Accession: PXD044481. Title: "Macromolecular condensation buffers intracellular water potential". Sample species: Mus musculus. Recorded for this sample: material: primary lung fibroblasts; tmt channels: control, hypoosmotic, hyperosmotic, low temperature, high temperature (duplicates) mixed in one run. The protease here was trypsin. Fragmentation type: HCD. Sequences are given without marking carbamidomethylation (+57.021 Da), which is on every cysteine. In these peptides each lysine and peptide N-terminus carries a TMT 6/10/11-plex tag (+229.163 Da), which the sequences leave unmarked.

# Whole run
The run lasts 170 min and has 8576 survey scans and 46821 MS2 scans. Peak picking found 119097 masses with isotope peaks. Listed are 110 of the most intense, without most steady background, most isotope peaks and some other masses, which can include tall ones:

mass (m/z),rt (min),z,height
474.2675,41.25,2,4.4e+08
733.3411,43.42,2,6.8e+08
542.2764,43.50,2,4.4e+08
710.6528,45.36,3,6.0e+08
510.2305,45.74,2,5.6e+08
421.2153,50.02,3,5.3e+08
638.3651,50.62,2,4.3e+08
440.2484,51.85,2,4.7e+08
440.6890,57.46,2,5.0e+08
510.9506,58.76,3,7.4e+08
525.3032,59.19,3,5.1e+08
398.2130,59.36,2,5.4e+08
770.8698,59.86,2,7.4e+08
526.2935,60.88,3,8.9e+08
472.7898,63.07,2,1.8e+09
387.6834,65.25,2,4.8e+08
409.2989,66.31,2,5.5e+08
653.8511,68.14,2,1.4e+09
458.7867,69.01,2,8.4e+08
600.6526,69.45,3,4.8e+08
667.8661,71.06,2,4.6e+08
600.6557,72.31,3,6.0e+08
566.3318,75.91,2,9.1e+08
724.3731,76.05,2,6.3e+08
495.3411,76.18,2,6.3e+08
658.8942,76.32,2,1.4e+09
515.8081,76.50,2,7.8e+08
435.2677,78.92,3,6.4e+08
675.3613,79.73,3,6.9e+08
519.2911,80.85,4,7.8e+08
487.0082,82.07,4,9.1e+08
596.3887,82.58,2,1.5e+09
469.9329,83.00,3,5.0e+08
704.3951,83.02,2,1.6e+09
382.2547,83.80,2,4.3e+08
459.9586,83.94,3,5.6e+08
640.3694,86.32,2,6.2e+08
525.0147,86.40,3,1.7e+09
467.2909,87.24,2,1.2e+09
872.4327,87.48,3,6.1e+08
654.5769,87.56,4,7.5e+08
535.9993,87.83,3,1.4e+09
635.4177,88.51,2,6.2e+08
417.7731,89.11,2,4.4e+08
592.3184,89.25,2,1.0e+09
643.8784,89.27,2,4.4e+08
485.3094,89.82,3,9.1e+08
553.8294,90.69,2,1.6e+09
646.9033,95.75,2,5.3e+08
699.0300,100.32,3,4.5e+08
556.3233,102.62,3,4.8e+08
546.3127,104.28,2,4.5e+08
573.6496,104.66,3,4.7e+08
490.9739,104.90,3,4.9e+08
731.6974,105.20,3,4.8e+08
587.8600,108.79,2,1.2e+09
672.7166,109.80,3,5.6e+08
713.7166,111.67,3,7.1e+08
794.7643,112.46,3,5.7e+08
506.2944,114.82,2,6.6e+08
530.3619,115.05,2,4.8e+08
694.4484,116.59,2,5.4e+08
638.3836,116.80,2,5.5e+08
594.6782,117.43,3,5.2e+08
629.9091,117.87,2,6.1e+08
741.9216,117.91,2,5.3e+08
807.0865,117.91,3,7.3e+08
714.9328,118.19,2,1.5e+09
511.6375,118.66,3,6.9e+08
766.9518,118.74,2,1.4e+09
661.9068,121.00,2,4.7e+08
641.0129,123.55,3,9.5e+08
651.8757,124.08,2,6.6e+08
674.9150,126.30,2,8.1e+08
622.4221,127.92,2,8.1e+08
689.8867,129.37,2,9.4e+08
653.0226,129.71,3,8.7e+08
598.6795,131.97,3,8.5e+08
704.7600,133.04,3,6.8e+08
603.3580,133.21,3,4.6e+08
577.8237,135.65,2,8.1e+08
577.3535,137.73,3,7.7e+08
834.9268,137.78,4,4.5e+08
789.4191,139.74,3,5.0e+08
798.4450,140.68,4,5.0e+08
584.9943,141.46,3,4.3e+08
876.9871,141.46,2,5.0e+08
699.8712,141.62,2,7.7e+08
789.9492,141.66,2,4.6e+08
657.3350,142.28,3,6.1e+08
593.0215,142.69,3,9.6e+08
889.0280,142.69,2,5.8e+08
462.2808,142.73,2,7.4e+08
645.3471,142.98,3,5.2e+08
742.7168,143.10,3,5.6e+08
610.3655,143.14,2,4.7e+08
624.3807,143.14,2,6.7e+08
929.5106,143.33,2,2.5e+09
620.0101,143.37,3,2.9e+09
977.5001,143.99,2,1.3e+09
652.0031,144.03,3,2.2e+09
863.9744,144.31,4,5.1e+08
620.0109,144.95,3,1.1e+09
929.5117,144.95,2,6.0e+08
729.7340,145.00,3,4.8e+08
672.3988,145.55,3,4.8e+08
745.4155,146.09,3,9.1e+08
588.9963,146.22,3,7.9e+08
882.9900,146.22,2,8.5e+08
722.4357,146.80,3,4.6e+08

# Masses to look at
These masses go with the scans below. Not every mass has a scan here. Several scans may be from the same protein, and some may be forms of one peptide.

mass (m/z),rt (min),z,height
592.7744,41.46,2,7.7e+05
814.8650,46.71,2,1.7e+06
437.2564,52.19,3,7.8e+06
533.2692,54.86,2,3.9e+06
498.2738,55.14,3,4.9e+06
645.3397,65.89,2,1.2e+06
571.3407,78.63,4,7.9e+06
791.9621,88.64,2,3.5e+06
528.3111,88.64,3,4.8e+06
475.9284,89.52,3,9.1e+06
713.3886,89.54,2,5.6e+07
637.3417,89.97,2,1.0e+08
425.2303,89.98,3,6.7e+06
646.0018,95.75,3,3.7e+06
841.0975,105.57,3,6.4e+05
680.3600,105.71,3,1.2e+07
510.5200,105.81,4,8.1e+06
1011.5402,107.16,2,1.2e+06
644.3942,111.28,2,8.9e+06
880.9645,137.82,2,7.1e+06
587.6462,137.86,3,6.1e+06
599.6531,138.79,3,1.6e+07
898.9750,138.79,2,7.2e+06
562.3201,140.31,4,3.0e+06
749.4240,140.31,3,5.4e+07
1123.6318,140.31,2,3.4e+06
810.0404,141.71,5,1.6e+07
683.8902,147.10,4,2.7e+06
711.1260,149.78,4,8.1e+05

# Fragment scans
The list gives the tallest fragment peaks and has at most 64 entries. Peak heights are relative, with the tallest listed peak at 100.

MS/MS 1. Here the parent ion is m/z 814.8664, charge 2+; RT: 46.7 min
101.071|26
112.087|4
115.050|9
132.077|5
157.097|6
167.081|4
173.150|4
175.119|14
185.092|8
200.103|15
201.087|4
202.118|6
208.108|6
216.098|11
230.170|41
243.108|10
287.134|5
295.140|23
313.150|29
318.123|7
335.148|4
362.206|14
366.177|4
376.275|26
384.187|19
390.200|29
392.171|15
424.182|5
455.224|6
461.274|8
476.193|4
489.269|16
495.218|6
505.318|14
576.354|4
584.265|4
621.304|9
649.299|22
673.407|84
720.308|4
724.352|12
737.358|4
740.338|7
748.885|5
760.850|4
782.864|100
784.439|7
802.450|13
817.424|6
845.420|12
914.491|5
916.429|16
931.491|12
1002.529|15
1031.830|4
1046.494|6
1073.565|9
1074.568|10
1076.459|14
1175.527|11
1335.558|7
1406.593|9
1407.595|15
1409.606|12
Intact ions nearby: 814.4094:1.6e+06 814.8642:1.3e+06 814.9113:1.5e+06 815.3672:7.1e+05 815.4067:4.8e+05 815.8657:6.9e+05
What it could be:
  CVCPVSNTM(ox)CR - 99%
Peaks accounted for:
y1: 175.119
y2: 335.148
b1: 390.200
b2: 489.269
b3: 649.299
b5: 845.420
b7: 1046.494
y2-NH3: 318.123
y6-CH4SO: 720.308
y8-CH4SO: 916.429
y9-CH4SO: 1076.459
y10-CH4SO: 1175.527
a1: 362.206
a2: 461.274
a3: 621.304
a5: 817.424
precursor-CH4SO++: 782.864
immonium R-NH3: 112.087
whole tag: 230.170

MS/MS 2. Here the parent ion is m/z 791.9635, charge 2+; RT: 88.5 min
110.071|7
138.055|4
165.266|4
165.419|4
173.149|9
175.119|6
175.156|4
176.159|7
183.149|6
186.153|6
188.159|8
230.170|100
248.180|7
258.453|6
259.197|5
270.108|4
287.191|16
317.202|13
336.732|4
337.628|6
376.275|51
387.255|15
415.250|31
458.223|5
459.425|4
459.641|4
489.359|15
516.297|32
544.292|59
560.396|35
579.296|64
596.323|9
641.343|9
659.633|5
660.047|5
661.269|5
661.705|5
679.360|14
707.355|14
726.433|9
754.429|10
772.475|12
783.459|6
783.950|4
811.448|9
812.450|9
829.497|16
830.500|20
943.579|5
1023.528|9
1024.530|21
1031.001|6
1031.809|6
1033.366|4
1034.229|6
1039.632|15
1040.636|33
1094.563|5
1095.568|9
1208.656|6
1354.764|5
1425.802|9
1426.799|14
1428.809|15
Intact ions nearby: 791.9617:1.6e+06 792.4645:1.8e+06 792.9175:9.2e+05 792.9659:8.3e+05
What it could be:
  GQEPLGPDALK - 99%
Peaks accounted for:
y1: 376.275
y2: 489.359
y3: 560.396
y5: 772.475
y6: 829.497
y8: 1039.632
b1: 287.191
b2: 415.250
b3: 544.292
b4: 641.343
b5: 754.429
b6: 811.448
b8: 1023.528
b9: 1094.563
a1: 259.197
a2: 387.255
a3: 516.297
a5: 726.433
a6: 783.459
int GPD: 270.108
whole tag: 230.170
b6 isotope: 812.450

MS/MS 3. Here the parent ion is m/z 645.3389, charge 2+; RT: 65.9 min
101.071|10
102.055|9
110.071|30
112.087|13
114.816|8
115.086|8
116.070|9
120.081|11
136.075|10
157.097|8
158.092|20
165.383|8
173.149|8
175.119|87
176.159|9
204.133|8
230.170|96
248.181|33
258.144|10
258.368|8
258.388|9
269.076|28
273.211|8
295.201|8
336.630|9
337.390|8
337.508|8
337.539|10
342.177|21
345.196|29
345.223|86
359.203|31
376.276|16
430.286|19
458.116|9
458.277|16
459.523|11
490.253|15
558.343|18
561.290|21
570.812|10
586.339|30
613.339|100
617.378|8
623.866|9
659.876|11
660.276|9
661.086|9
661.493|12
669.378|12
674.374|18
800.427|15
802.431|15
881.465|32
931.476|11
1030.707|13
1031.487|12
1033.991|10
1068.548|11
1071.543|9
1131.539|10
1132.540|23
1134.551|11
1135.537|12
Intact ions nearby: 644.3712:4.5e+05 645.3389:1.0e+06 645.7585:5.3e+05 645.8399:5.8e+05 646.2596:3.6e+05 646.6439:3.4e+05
What it could be:
  MEALQEPSR - 99%
Peaks accounted for:
y1: 175.119
y3: 359.203
y7: 800.427
b2: 490.253
b3: 561.290
b4: 674.374
b5: 802.431
b6: 931.476
y1-NH3: 158.092
y3-NH3: 342.177
immonium Q: 101.071
immonium E: 102.055
immonium R-NH3: 112.087
whole tag: 230.170

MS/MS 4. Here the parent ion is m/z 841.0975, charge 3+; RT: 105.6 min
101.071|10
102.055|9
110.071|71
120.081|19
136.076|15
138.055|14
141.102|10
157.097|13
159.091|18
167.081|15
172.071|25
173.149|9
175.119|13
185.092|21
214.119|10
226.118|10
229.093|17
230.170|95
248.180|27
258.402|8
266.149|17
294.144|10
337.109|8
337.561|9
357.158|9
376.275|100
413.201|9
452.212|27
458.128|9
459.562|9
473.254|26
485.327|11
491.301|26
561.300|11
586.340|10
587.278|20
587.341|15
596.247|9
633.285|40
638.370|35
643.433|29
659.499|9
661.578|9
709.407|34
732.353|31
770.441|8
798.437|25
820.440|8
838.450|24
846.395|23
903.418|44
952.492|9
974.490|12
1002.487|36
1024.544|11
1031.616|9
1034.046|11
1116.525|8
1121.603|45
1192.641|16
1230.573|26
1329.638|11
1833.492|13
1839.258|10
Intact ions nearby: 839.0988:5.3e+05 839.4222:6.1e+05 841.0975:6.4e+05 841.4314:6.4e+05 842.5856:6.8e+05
What it could be:
  GCGEVNGVNGGVAPSVEAFDK - 99%
Peaks accounted for:
y1: 376.275
y2: 491.301
y3: 638.370
y4: 709.407
y5: 838.450
y7: 1024.544
y8: 1121.603
y8++: 561.300
y9: 1192.641
b4: 633.285
b5: 732.353
b6: 846.395
b7: 903.418
b8: 1002.487
b9: 1116.525
b11: 1230.573
b12: 1329.638
y5-H2O: 820.440
a8: 974.490
int GV: 157.097
int PS-H2O: 167.081
int NG: 172.071
int PS: 185.092
int VN: 214.119
int NGG: 229.093
int PSVE: 413.201
immonium E: 102.055
immonium F: 120.081
whole tag: 230.170

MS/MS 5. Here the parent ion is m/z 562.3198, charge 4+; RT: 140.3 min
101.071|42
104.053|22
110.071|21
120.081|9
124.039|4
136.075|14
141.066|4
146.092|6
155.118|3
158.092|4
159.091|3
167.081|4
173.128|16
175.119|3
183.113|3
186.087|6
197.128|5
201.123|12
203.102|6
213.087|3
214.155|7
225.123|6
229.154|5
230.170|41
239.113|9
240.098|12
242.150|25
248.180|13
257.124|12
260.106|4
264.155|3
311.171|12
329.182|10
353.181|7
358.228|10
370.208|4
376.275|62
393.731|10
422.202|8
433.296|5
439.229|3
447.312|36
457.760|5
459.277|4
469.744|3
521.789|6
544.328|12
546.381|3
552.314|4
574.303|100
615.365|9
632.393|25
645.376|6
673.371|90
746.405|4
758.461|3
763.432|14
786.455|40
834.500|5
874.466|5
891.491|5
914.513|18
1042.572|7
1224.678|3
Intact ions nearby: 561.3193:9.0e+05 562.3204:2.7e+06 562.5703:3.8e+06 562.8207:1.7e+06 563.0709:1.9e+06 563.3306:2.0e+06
What it could be:
  QTDVLQQLSIQMANAK - 99%
Peaks accounted for:
y1: 376.275
y2: 447.312
y4: 632.393
y5: 763.432
y6: 891.491
b1: 358.228
b2: 459.277
b3: 574.303
b4: 673.371
b5: 786.455
b6: 914.513
b7: 1042.572
y3-NH3: 544.328
y4-NH3: 615.365
y5-NH3: 746.405
y6-NH3: 874.466
b9-H2O: 1224.678
a4: 645.376
a5: 758.461
int AN-CO: 158.092
int LS-CO: 173.128
int LS-H2O: 183.113
int AN: 186.087
int LS: 201.123
int LQ-CO: 214.155
int LQ: 242.150
int QQ: 257.124
int QM: 260.106
int QLS-H2O: 311.171
int QLS: 329.182
int LQQ: 370.208
immonium Q: 101.071
immonium M: 104.053
whole tag: 230.170

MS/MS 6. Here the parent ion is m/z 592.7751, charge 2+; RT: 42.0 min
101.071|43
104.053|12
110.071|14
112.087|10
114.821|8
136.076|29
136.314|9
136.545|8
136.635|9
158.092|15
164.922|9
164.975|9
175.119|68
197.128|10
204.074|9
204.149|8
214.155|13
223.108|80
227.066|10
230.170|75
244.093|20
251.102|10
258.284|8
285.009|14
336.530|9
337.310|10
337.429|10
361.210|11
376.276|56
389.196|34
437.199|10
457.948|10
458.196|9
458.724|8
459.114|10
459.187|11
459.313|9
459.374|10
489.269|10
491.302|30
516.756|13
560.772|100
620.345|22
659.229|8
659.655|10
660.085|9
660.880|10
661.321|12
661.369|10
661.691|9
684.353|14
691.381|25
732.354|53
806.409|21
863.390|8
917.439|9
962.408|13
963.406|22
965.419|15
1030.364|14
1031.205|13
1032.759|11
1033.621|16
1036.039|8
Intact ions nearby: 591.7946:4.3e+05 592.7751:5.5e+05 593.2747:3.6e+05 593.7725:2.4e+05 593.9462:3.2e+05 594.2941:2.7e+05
What it could be:
  MQQDMM(ox)R - 80%
  MQQDM(ox)MR - 10%
The peaks do not settle the modification site.
Peaks accounted for, assuming the first:
y1: 175.119
b1: 361.210
b2: 489.269
b4: 732.354
b5: 863.390
y1-NH3: 158.092
y3-CH4SO: 389.196
precursor-CH4SO++: 560.772
immonium Q: 101.071
immonium M: 104.053
immonium R-NH3: 112.087
whole tag: 230.170

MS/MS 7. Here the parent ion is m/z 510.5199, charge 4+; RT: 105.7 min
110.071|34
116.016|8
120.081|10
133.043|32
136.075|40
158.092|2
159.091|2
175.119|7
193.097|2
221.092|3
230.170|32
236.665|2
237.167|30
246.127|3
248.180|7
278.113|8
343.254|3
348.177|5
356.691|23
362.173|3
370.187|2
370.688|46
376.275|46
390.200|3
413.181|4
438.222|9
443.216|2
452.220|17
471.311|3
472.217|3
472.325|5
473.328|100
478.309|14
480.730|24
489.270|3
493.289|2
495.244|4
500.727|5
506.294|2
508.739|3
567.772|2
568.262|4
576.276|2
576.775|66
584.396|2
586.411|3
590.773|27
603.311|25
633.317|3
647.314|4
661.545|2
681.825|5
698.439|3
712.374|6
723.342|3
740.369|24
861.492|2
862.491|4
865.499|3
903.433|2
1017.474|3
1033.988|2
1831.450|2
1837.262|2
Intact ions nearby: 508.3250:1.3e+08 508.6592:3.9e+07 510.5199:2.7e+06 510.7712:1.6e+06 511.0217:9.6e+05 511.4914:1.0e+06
What it could be:
  CVNHYGGYLCLPK - 99%
Peaks accounted for:
y1: 376.275
y2: 473.328
y2++: 237.167
y3: 586.411
b1: 390.200
b2: 489.270
b3: 603.311
b4: 740.369
b4++: 370.688
b5: 903.433
b5++: 452.220
b6++: 480.730
b7: 1017.474
b8++: 590.773
b9++: 647.314
b4-NH3: 723.342
b4-NH3++: 362.173
b5-H2O++: 443.216
b6-NH3++: 472.217
b7-NH3++: 500.727
a4: 712.374
int YG-CO: 193.097
int YG: 221.092
int YGG: 278.113
immonium H: 110.071
immonium C(cam): 133.043
immonium Y: 136.075
whole tag: 230.170

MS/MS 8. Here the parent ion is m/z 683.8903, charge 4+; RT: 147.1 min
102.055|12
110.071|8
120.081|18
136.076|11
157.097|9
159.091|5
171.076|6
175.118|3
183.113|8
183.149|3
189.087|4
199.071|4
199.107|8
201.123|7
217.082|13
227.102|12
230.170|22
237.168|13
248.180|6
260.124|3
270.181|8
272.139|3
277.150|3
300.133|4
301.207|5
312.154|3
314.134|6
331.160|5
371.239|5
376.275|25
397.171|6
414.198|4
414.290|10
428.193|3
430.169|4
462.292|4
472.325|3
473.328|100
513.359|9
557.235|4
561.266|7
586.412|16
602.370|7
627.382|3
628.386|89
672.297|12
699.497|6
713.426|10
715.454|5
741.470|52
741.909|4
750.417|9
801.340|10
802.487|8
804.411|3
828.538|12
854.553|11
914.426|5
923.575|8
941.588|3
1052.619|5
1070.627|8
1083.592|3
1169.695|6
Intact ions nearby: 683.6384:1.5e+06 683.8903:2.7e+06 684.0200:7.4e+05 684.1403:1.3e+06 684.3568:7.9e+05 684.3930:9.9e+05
What it could be:
  ALVDILSEVPESM(ox)FQEILPK - 90%
Peaks accounted for:
y1: 376.275
y2: 473.328
y2++: 237.168
y3: 586.412
y4: 699.497
y5: 828.538
b1: 301.207
b2: 414.290
b3: 513.359
b4: 628.386
b5: 741.470
b6: 854.553
b7: 941.588
b8: 1070.627
b9: 1169.695
b7-H2O: 923.575
b8-H2O: 1052.619
int LS-H2O: 183.113
int SE-CO: 189.087
int SE-H2O: 199.071
int PE-CO: 199.107
int LS: 201.123
int SE: 217.082
int PE: 227.102
int PES: 314.134
immonium E: 102.055
immonium F: 120.081
whole tag: 230.170

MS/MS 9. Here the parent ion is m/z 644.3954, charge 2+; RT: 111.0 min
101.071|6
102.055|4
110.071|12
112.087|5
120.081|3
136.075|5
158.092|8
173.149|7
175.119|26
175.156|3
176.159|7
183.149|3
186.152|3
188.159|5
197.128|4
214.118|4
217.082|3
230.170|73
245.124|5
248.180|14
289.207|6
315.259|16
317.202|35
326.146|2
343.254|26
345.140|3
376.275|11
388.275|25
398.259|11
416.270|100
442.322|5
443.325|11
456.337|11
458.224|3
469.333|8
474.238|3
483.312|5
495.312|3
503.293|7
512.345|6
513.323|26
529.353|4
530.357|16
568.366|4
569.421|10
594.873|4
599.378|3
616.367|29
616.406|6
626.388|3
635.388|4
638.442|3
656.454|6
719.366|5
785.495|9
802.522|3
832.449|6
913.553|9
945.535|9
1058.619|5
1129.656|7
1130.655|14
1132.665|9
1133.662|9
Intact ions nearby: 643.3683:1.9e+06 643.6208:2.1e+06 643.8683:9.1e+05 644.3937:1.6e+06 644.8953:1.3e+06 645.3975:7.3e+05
What it could be:
  LLLSEQLSR - 99%
Peaks accounted for:
y1: 175.119
y4: 503.293
y6: 719.366
y7: 832.449
y8: 945.535
b1: 343.254
b2: 456.337
b3: 569.421
b4: 656.454
b5: 785.495
b6: 913.553
y1-NH3: 158.092
y2-NH3: 245.124
b4-H2O: 638.442
a1: 315.259
precursor-H2O++: 635.388
int SEQ: 345.140
int LSEQ: 458.224
immonium Q: 101.071
immonium E: 102.055
immonium R-NH3: 112.087
whole tag: 230.170

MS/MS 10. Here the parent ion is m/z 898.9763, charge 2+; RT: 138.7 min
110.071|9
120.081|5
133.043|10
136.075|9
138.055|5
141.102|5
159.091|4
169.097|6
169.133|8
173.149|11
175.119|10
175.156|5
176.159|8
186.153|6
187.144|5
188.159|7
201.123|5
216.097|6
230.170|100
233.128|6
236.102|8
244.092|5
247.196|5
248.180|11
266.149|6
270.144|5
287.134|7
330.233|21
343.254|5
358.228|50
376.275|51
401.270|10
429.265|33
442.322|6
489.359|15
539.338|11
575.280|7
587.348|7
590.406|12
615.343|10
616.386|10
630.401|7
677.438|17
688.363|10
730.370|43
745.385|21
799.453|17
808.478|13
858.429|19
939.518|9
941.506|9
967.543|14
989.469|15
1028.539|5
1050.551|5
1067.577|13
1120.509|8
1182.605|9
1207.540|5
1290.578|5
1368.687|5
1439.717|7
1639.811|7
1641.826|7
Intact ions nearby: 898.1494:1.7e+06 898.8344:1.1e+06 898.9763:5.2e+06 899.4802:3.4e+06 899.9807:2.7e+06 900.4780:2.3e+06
What it could be:
  QAWDQMMSTLK - 99%
Peaks accounted for:
y1: 376.275
y2: 489.359
y3: 590.406
y4: 677.438
y5: 808.478
y6: 939.518
y7: 1067.577
y8: 1182.605
y9: 1368.687
y10: 1439.717
b1: 358.228
b2: 429.265
b3: 615.343
b4: 730.370
b5: 858.429
b6: 989.469
b7: 1120.509
b8: 1207.540
y7-NH3: 1050.551
b9-H2O: 1290.578
a1: 330.233
a2: 401.270
a3: 587.348
int DQ-CO: 216.097
int DQ: 244.092
immonium W: 159.091
whole tag: 230.170

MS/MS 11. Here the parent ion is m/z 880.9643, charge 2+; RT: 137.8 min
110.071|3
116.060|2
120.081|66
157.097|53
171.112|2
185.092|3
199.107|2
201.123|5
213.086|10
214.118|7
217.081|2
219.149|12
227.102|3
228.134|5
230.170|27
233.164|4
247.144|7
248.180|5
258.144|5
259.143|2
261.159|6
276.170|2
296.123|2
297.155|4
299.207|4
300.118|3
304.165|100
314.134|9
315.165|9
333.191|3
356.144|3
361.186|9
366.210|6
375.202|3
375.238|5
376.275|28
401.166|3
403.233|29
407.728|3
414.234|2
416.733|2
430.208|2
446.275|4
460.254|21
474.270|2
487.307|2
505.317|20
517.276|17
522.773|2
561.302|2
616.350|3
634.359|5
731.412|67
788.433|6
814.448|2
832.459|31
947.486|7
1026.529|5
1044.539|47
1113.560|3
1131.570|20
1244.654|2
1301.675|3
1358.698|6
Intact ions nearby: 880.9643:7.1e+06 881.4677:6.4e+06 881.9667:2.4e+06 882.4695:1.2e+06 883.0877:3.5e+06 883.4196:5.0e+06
What it could be:
  M(ox)EALQEPSRAVQ(deam)R - 90%
Peaks accounted for:
y2: 304.165
y3: 403.233
y4: 474.270
y7: 814.448
y7++: 407.728
b6: 947.486
b7: 1044.539
b8: 1131.570
b10: 1358.698
b7-H2O: 1026.529
b8-H2O: 1113.560
whole tag: 230.170

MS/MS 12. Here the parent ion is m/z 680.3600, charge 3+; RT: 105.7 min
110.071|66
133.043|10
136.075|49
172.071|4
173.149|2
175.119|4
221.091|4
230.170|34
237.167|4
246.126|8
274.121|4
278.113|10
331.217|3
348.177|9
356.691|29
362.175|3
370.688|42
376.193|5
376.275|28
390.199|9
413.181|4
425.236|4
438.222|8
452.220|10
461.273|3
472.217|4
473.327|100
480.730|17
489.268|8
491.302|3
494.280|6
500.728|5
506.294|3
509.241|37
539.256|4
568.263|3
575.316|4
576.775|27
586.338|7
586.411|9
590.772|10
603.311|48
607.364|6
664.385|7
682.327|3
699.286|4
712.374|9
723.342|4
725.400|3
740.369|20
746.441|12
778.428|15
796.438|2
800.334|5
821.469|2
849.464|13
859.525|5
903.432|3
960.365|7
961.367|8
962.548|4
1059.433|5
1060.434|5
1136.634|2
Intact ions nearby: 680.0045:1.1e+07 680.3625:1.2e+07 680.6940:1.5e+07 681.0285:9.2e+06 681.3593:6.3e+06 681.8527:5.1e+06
Same neutral mass as scan 7, at another charge and at about the same time. The peaks in common include scan 7's b5, b5++, b6++, b8++, y1, y2, y2++ and y3.
What it could be:
  CVNHYGGYLCLPK - 99%
Peaks accounted for:
y1: 376.275
y2: 473.327
y2++: 237.167
y3: 586.411
y4: 746.441
y5: 859.525
y8: 1136.634
b1: 390.199
b2: 489.268
b3: 603.311
b4: 740.369
b4++: 370.688
b5: 903.432
b5++: 452.220
b6++: 480.730
b7++: 509.241
b8++: 590.772
b4-NH3: 723.342
b4-NH3++: 362.175
b6-NH3++: 472.217
b7-NH3++: 500.728
a2: 461.273
a3: 575.316
a4: 712.374
int YG: 221.091
int LC-CO: 246.126
int LC: 274.121
int YGG: 278.113
immonium H: 110.071
immonium C(cam): 133.043
immonium Y: 136.075
whole tag: 230.170

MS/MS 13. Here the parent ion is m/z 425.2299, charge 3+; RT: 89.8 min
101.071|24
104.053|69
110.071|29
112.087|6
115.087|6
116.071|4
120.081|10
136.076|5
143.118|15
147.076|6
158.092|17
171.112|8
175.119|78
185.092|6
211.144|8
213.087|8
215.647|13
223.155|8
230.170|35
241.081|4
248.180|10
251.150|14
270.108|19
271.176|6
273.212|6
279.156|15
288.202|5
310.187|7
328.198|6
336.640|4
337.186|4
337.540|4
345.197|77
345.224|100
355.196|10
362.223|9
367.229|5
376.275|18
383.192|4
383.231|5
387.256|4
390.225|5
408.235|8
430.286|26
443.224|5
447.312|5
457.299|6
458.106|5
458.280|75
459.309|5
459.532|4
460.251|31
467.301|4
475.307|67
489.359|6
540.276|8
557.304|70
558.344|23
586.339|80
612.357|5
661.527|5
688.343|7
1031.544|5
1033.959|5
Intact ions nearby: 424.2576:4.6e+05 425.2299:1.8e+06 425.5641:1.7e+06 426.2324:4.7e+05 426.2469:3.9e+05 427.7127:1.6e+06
What it could be:
  DIQMPDGIR - 99%
Peaks accounted for:
y1: 175.119
y2: 288.202
y3: 345.224
y4: 460.251
y5: 557.304
y5++: 279.156
y6: 688.343
b1: 345.197
b2: 458.280
b3: 586.339
y1-NH3: 158.092
y2-NH3: 271.176
y3-NH3: 328.198
y4-NH3: 443.224
y5-NH3: 540.276
a2: 430.286
a3: 558.344
int GI-CO: 143.118
int GI: 171.112
int PD-CO: 185.092
int PD: 213.087
int PDG: 270.108
int PDGI: 383.192
immonium Q: 101.071
immonium M: 104.053
immonium R-NH3: 112.087
whole tag: 230.170

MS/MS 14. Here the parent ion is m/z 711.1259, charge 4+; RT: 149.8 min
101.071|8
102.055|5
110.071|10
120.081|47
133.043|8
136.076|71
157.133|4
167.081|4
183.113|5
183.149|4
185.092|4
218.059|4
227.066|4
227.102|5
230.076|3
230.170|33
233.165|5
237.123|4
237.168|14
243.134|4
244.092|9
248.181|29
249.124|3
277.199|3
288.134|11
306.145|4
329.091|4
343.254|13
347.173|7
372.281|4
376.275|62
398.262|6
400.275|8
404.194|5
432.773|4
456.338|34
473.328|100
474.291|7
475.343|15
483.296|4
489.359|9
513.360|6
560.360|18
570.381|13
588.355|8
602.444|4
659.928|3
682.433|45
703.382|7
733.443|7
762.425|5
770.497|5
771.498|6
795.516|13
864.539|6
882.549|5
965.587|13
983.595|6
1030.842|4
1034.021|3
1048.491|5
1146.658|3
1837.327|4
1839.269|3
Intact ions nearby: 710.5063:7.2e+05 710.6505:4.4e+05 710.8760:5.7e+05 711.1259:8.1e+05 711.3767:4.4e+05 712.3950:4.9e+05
What it could be:
  IIPEISTYVGTFLEGCQDDPK selected as M+1 - 99%
Peaks accounted for:
y1: 376.275
y2: 473.328
y2++: 237.168
y3: 588.355
y4: 703.382
y7: 1048.491
b1: 343.254
b2: 456.338
b4: 682.433
b5: 795.516
b6: 882.549
b7: 983.595
b8: 1146.658
b6-H2O: 864.539
b7-H2O: 965.587
int GC: 218.059
int PE: 227.102
int EI: 243.134
int QD: 244.092
int TF: 249.124
int GTF-H2O: 288.134
int GTF: 306.145
immonium Q: 101.071
immonium E: 102.055
immonium F: 120.081
immonium C(cam): 133.043
immonium Y: 136.076
whole tag: 230.170

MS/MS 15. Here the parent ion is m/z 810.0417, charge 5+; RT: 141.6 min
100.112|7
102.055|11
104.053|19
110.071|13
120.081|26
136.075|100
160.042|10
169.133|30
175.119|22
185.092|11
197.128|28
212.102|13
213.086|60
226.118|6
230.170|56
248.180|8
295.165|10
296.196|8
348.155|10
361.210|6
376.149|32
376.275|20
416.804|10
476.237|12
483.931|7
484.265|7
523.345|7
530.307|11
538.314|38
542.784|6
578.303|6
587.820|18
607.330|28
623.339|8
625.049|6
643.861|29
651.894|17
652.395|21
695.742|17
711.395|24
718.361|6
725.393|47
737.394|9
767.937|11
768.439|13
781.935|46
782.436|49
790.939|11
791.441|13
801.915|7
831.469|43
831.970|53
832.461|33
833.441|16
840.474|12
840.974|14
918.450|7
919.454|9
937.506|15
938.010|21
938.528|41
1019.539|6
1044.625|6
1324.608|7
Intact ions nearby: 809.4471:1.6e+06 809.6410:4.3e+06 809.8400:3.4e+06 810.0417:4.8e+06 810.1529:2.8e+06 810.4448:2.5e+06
What it could be:
  MDLEKPNYIVPDYMPVVYDKLPQPPTHR selected as M+3 - 99%
Peaks accounted for:
y1: 175.119
y5: 607.330
y9++: 651.894
y11++: 790.939
y12++: 840.474
y14++: 938.528
y27^5: 737.394
b1: 361.210
b2: 476.237
b4: 718.361
b5++: 538.314
b7++: 643.861
b8++: 725.393
b9++: 781.935
b10++: 831.469
b12++: 937.506
y5-H2O++: 295.165
int VP-CO: 169.133
int PD-CO: 185.092
int VP: 197.128
int PN: 212.102
int PD: 213.086
int PQ: 226.118
int PVV: 296.196
int PDY: 376.149
immonium E: 102.055
immonium M: 104.053
immonium H: 110.071
immonium Y: 136.075
whole tag: 230.170
y9++ isotope: 652.395
b9++ isotope: 782.436
y11++ isotope: 791.441
b10++ isotope: 831.970
y12++ isotope: 840.974
b12++ isotope: 938.010

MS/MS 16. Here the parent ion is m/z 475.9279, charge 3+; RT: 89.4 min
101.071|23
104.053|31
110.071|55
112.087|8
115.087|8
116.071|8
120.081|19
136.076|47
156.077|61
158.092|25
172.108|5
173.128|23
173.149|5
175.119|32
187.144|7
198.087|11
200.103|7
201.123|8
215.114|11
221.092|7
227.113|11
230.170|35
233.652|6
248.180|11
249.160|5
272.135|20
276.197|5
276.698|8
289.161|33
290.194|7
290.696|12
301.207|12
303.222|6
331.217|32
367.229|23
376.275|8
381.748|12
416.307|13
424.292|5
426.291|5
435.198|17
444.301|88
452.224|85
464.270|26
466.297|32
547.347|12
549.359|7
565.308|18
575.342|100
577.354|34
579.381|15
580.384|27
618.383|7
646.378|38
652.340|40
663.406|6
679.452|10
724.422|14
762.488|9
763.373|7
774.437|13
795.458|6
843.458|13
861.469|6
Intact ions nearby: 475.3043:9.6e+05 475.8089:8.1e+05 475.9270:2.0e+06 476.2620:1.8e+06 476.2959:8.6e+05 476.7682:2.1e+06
What it could be:
  TLMAQSIYGGR - 99%
Peaks accounted for:
y1: 175.119
y3: 289.161
y4: 452.224
y5: 565.308
y6: 652.340
b1: 331.217
b2: 444.301
b3: 575.342
b4: 646.378
b5: 774.437
b6: 861.469
y1-NH3: 158.092
y2-NH3: 215.114
y3-NH3: 272.135
y4-NH3: 435.198
y7-NH3: 763.373
b2-H2O: 426.291
b6-H2O: 843.458
a1: 303.222
a2: 416.307
a3: 547.347
a4: 618.383
int AQ-CO: 172.108
int SI-CO: 173.128
int AQ: 200.103
int SI: 201.123
int YG: 221.092
immonium Q: 101.071
immonium M: 104.053
immonium R-NH3: 112.087
immonium Y: 136.076
whole tag: 230.170

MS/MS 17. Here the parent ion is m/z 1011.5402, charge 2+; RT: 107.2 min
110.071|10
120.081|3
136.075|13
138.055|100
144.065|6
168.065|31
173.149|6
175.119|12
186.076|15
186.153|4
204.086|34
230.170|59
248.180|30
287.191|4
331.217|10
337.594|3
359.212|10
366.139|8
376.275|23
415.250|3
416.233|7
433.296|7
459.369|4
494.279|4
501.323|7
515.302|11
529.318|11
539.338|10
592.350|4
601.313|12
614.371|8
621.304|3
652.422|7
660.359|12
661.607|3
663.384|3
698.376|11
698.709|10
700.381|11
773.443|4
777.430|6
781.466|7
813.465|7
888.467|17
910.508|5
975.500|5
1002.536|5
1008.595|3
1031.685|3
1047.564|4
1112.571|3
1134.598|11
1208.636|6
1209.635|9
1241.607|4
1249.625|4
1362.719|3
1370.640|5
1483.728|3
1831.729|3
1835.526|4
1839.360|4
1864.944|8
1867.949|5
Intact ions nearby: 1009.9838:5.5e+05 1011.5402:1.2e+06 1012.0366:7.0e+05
What it could be:
  EGLMLDSHEELYK - 90%
Peaks accounted for:
y1: 376.275
y2: 539.338
y3: 652.422
y4: 781.466
y5: 910.508
y6: 1047.564
y7: 1134.598
y8: 1249.625
y9: 1362.719
b1: 359.212
b2: 416.233
b3: 529.318
b4: 660.359
b5: 773.443
b6: 888.467
b7: 975.500
b9: 1241.607
b9++: 621.304
b10: 1370.640
b11: 1483.728
a1: 331.217
a3: 501.323
precursor-H2O++: 1002.536
immonium H: 110.071
immonium Y: 136.075
whole tag: 230.170

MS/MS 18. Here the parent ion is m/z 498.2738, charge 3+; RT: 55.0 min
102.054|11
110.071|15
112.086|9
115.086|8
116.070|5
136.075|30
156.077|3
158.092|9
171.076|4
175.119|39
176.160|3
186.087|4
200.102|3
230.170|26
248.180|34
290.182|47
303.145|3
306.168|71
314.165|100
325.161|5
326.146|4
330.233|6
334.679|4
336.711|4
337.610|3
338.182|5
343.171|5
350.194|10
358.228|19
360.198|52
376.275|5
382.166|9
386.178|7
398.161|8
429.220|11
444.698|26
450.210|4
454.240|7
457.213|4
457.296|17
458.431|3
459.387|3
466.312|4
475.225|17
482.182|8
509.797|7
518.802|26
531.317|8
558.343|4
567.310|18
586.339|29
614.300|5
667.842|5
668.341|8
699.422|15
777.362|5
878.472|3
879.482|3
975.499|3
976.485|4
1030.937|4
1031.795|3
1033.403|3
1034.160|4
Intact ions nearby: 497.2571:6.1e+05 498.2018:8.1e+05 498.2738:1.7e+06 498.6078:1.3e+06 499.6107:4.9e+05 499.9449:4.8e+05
What it could be:
  QVELYRN(deam)GQR - 99%
Peaks accounted for:
y1: 175.119
y3: 360.198
y4: 475.225
y7++: 454.240
b1: 358.228
b2: 457.296
b3: 586.339
b4: 699.422
b6++: 509.797
b7++: 567.310
y1-NH3: 158.092
y3-NH3: 343.171
y4-H2O: 457.213
y5-NH3: 614.300
y6-NH3: 777.362
a1: 330.233
a3: 558.343
immonium E: 102.054
immonium R-NH3: 112.086
immonium Y: 136.075
whole tag: 230.170

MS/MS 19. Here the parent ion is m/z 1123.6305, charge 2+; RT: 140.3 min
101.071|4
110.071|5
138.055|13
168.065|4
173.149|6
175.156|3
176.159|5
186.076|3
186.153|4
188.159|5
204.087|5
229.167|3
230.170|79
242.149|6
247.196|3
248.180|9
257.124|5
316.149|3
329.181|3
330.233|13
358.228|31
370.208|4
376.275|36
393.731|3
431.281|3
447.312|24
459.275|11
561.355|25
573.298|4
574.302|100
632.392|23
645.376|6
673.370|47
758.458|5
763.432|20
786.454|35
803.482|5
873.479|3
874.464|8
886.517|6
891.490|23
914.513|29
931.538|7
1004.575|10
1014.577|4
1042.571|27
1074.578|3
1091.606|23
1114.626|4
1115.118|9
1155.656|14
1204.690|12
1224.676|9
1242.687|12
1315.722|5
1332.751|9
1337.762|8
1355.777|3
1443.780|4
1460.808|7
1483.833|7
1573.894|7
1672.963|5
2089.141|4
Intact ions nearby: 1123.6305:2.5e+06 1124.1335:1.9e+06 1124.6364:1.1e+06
The same neutral mass as scan 5, in a different charge state and at about the same time. The peaks in common include scan 5's b5, b6, b7, y1, y2, y4, y5 and y6.
What it could be:
  QTDVLQQLSIQMANAK - 99%
Peaks accounted for:
y1: 376.275
y2: 447.312
y3: 561.355
y4: 632.392
y5: 763.432
y6: 891.490
y7: 1004.575
y8: 1091.606
y9: 1204.690
y10: 1332.751
y11: 1460.808
y12: 1573.894
y13: 1672.963
b1: 358.228
b2: 459.275
b3: 574.302
b4: 673.370
b5: 786.454
b6: 914.513
b7: 1042.571
b8: 1155.656
b9: 1242.687
b10: 1355.777
b11: 1483.833
y6-NH3: 874.464
y8-NH3: 1074.578
y10-NH3: 1315.722
y11-NH3: 1443.780
b9-H2O: 1224.676
b10-H2O: 1337.762
a1: 330.233
a2: 431.281
a4: 645.376
a5: 758.458
a6: 886.517
a7: 1014.577
precursor-H2O++: 1114.626
precursor-NH3++: 1115.118
int LQ: 242.149
int QQ: 257.124
int TDV: 316.149
int QLS: 329.181
int LQQ: 370.208
immonium Q: 101.071
whole tag: 230.170

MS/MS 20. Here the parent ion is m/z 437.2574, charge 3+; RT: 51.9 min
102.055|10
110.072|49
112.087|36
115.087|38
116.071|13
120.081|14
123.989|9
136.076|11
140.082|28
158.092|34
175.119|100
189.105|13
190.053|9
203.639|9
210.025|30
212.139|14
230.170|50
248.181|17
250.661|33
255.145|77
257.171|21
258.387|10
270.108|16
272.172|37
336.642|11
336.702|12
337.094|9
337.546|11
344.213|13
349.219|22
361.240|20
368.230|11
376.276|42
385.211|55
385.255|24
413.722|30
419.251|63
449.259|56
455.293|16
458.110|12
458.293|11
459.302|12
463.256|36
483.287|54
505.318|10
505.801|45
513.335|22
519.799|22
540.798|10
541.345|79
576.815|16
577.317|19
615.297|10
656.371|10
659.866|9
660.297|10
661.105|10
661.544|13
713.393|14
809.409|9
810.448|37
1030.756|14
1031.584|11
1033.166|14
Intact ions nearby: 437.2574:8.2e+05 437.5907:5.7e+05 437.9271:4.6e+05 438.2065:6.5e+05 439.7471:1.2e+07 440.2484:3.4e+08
What it could be:
  GGRPGDGVLPR - 99%
Peaks accounted for:
y1: 175.119
y2: 272.172
y3: 385.255
y5: 541.345
y6: 656.371
y7: 713.393
y8: 810.448
b2: 344.213
b3++: 250.661
b6++: 385.211
b7++: 413.722
b8++: 463.256
b9++: 519.799
y1-NH3: 158.092
y2-NH3: 255.145
y3-NH3: 368.230
b3-NH3: 483.287
b7-NH3: 809.409
int PGD: 270.108
immonium R-NH3: 112.087
whole tag: 230.170

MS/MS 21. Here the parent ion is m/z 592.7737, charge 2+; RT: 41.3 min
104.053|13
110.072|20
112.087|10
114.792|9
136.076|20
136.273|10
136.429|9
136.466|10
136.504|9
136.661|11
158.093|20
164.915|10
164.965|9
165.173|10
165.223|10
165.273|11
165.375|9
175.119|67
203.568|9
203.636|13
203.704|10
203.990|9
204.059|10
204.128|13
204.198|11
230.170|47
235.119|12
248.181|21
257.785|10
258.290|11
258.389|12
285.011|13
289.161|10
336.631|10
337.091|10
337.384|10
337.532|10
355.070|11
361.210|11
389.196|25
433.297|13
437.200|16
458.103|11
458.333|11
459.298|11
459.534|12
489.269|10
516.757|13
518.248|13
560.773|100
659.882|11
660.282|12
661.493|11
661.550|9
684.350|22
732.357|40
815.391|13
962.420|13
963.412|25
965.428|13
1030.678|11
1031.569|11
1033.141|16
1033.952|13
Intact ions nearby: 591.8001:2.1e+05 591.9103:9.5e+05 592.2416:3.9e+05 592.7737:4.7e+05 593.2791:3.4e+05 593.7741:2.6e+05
What it could be:
  MQQDMM(ox)R - 50%
  MQQDM(ox)MR - 45%
The peaks do not settle the modification site.
Peaks accounted for, assuming the first:
y1: 175.119
b1: 361.210
b2: 489.269
b4: 732.357
y1-NH3: 158.093
y3-CH4SO: 389.196
precursor-CH4SO++: 560.773
immonium M: 104.053
immonium R-NH3: 112.087
whole tag: 230.170

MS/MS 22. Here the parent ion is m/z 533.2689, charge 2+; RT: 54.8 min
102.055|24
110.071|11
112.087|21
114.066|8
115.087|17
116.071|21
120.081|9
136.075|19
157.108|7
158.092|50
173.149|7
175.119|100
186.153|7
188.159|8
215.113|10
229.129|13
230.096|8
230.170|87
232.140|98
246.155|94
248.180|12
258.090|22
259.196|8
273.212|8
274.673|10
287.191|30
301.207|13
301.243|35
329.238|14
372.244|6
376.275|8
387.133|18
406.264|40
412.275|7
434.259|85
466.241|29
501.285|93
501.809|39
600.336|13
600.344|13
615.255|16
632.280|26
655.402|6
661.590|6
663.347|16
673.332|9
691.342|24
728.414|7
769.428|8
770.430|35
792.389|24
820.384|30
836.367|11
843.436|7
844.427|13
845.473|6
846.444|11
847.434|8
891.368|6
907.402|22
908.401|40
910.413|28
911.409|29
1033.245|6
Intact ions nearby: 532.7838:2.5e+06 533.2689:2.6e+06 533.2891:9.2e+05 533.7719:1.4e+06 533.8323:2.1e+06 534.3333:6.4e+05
What it could be:
  GFPCEAR - 99%
Peaks accounted for:
y1: 175.119
y2: 246.155
y5: 632.280
b1: 287.191
b2: 434.259
b4: 691.342
b5: 820.384
y1-H2O: 157.108
y1-NH3: 158.092
y2-NH3: 229.129
y5-NH3: 615.255
b4-H2O: 673.332
a1: 259.196
a2: 406.264
a4: 663.347
a5: 792.389
int PCE: 387.133
immonium E: 102.055
immonium R-NH3: 112.087
immonium F: 120.081
whole tag: 230.170

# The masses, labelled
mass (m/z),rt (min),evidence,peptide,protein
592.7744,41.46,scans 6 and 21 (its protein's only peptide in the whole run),MQQDMM(ox)R (site uncertain),Colec12 (rests on one peptide)
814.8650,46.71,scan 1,CVCPVSNTM(ox)CR,Efemp1
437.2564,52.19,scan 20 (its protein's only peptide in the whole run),GGRPGDGVLPR,Ctc1 (rests on one peptide)
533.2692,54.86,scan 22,GFPCEAR,Htt
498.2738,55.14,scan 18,QVELYRN(deam)GQR,Dync1h1
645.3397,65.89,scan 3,MEALQEPSR,Kiaa0232
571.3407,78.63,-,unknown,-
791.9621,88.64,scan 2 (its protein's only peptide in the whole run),GQEPLGPDALK,Tcf25 (rests on one peptide)
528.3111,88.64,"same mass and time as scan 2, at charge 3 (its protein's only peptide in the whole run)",GQEPLGPDALK,Tcf25 (rests on one peptide)
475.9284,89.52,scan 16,TLMAQSIYGGR,Dync1h1
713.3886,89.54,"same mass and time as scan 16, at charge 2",TLMAQSIYGGR,Dync1h1
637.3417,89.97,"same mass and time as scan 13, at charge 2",DIQMPDGIR,Dync1h1
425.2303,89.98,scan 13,DIQMPDGIR,Dync1h1
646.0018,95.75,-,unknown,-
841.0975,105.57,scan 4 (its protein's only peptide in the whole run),GCGEVNGVNGGVAPSVEAFDK,Cap2 (rests on one peptide)
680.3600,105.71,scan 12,CVNHYGGYLCLPK,Efemp1
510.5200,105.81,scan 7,CVNHYGGYLCLPK,Efemp1
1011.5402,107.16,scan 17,EGLMLDSHEELYK,Dync1h1
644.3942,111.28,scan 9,LLLSEQLSR,Htt
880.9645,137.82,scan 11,M(ox)EALQEPSRAVQ(deam)R,Kiaa0232
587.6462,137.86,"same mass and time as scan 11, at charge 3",M(ox)EALQEPSRAVQ(deam)R,Kiaa0232
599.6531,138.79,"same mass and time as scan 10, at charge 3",QAWDQMMSTLK,Mybbp1a
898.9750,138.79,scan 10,QAWDQMMSTLK,Mybbp1a
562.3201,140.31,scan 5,QTDVLQQLSIQMANAK,Dync1h1
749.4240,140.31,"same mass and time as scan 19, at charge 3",QTDVLQQLSIQMANAK,Dync1h1
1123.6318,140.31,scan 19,QTDVLQQLSIQMANAK,Dync1h1
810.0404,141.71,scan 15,MDLEKPNYIVPDYMPVVYDKLPQPPTHR selected as M+3,Dync1h1
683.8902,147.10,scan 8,ALVDILSEVPESM(ox)FQEILPK,Mybbp1a
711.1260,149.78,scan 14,IIPEISTYVGTFLEGCQDDPK selected as M+1,Mybbp1a

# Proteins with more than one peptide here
- Scans 1, 7 and 12: 2 peptides of EGF-containing fibulin-like extracellular matrix protein 1 (Efemp1, Q8BPB5). These scans cover residues 61-73 and 377-387 of its 493 residues.
- Scans 3 and 11: 2 peptides of Uncharacterized protein KIAA0232 (Kiaa0232, Q80U59). These scans cover residues 871-883 of its 1396 residues.
- Scans 5, 13, 15, 16, 17, 18 and 19: 6 peptides of Cytoplasmic dynein 1 heavy chain 1 (Dync1h1, Q9JHU4). These scans cover residues 1184-1193, 1848-1863, 3038-3050, 3111-3138, 4243-4253 and 4291-4299 of its 4644 residues.
- Scans 8, 10 and 14: 3 peptides of Myb-binding protein 1A (Mybbp1a, Q7TPV4). These scans cover residues 178-197, 346-366 and 569-579 of its 1344 residues.
- Scans 9 and 22: 2 peptides of Huntingtin (Htt, P42859). These scans cover residues 2862-2870 and 2945-2951 of its 3119 residues.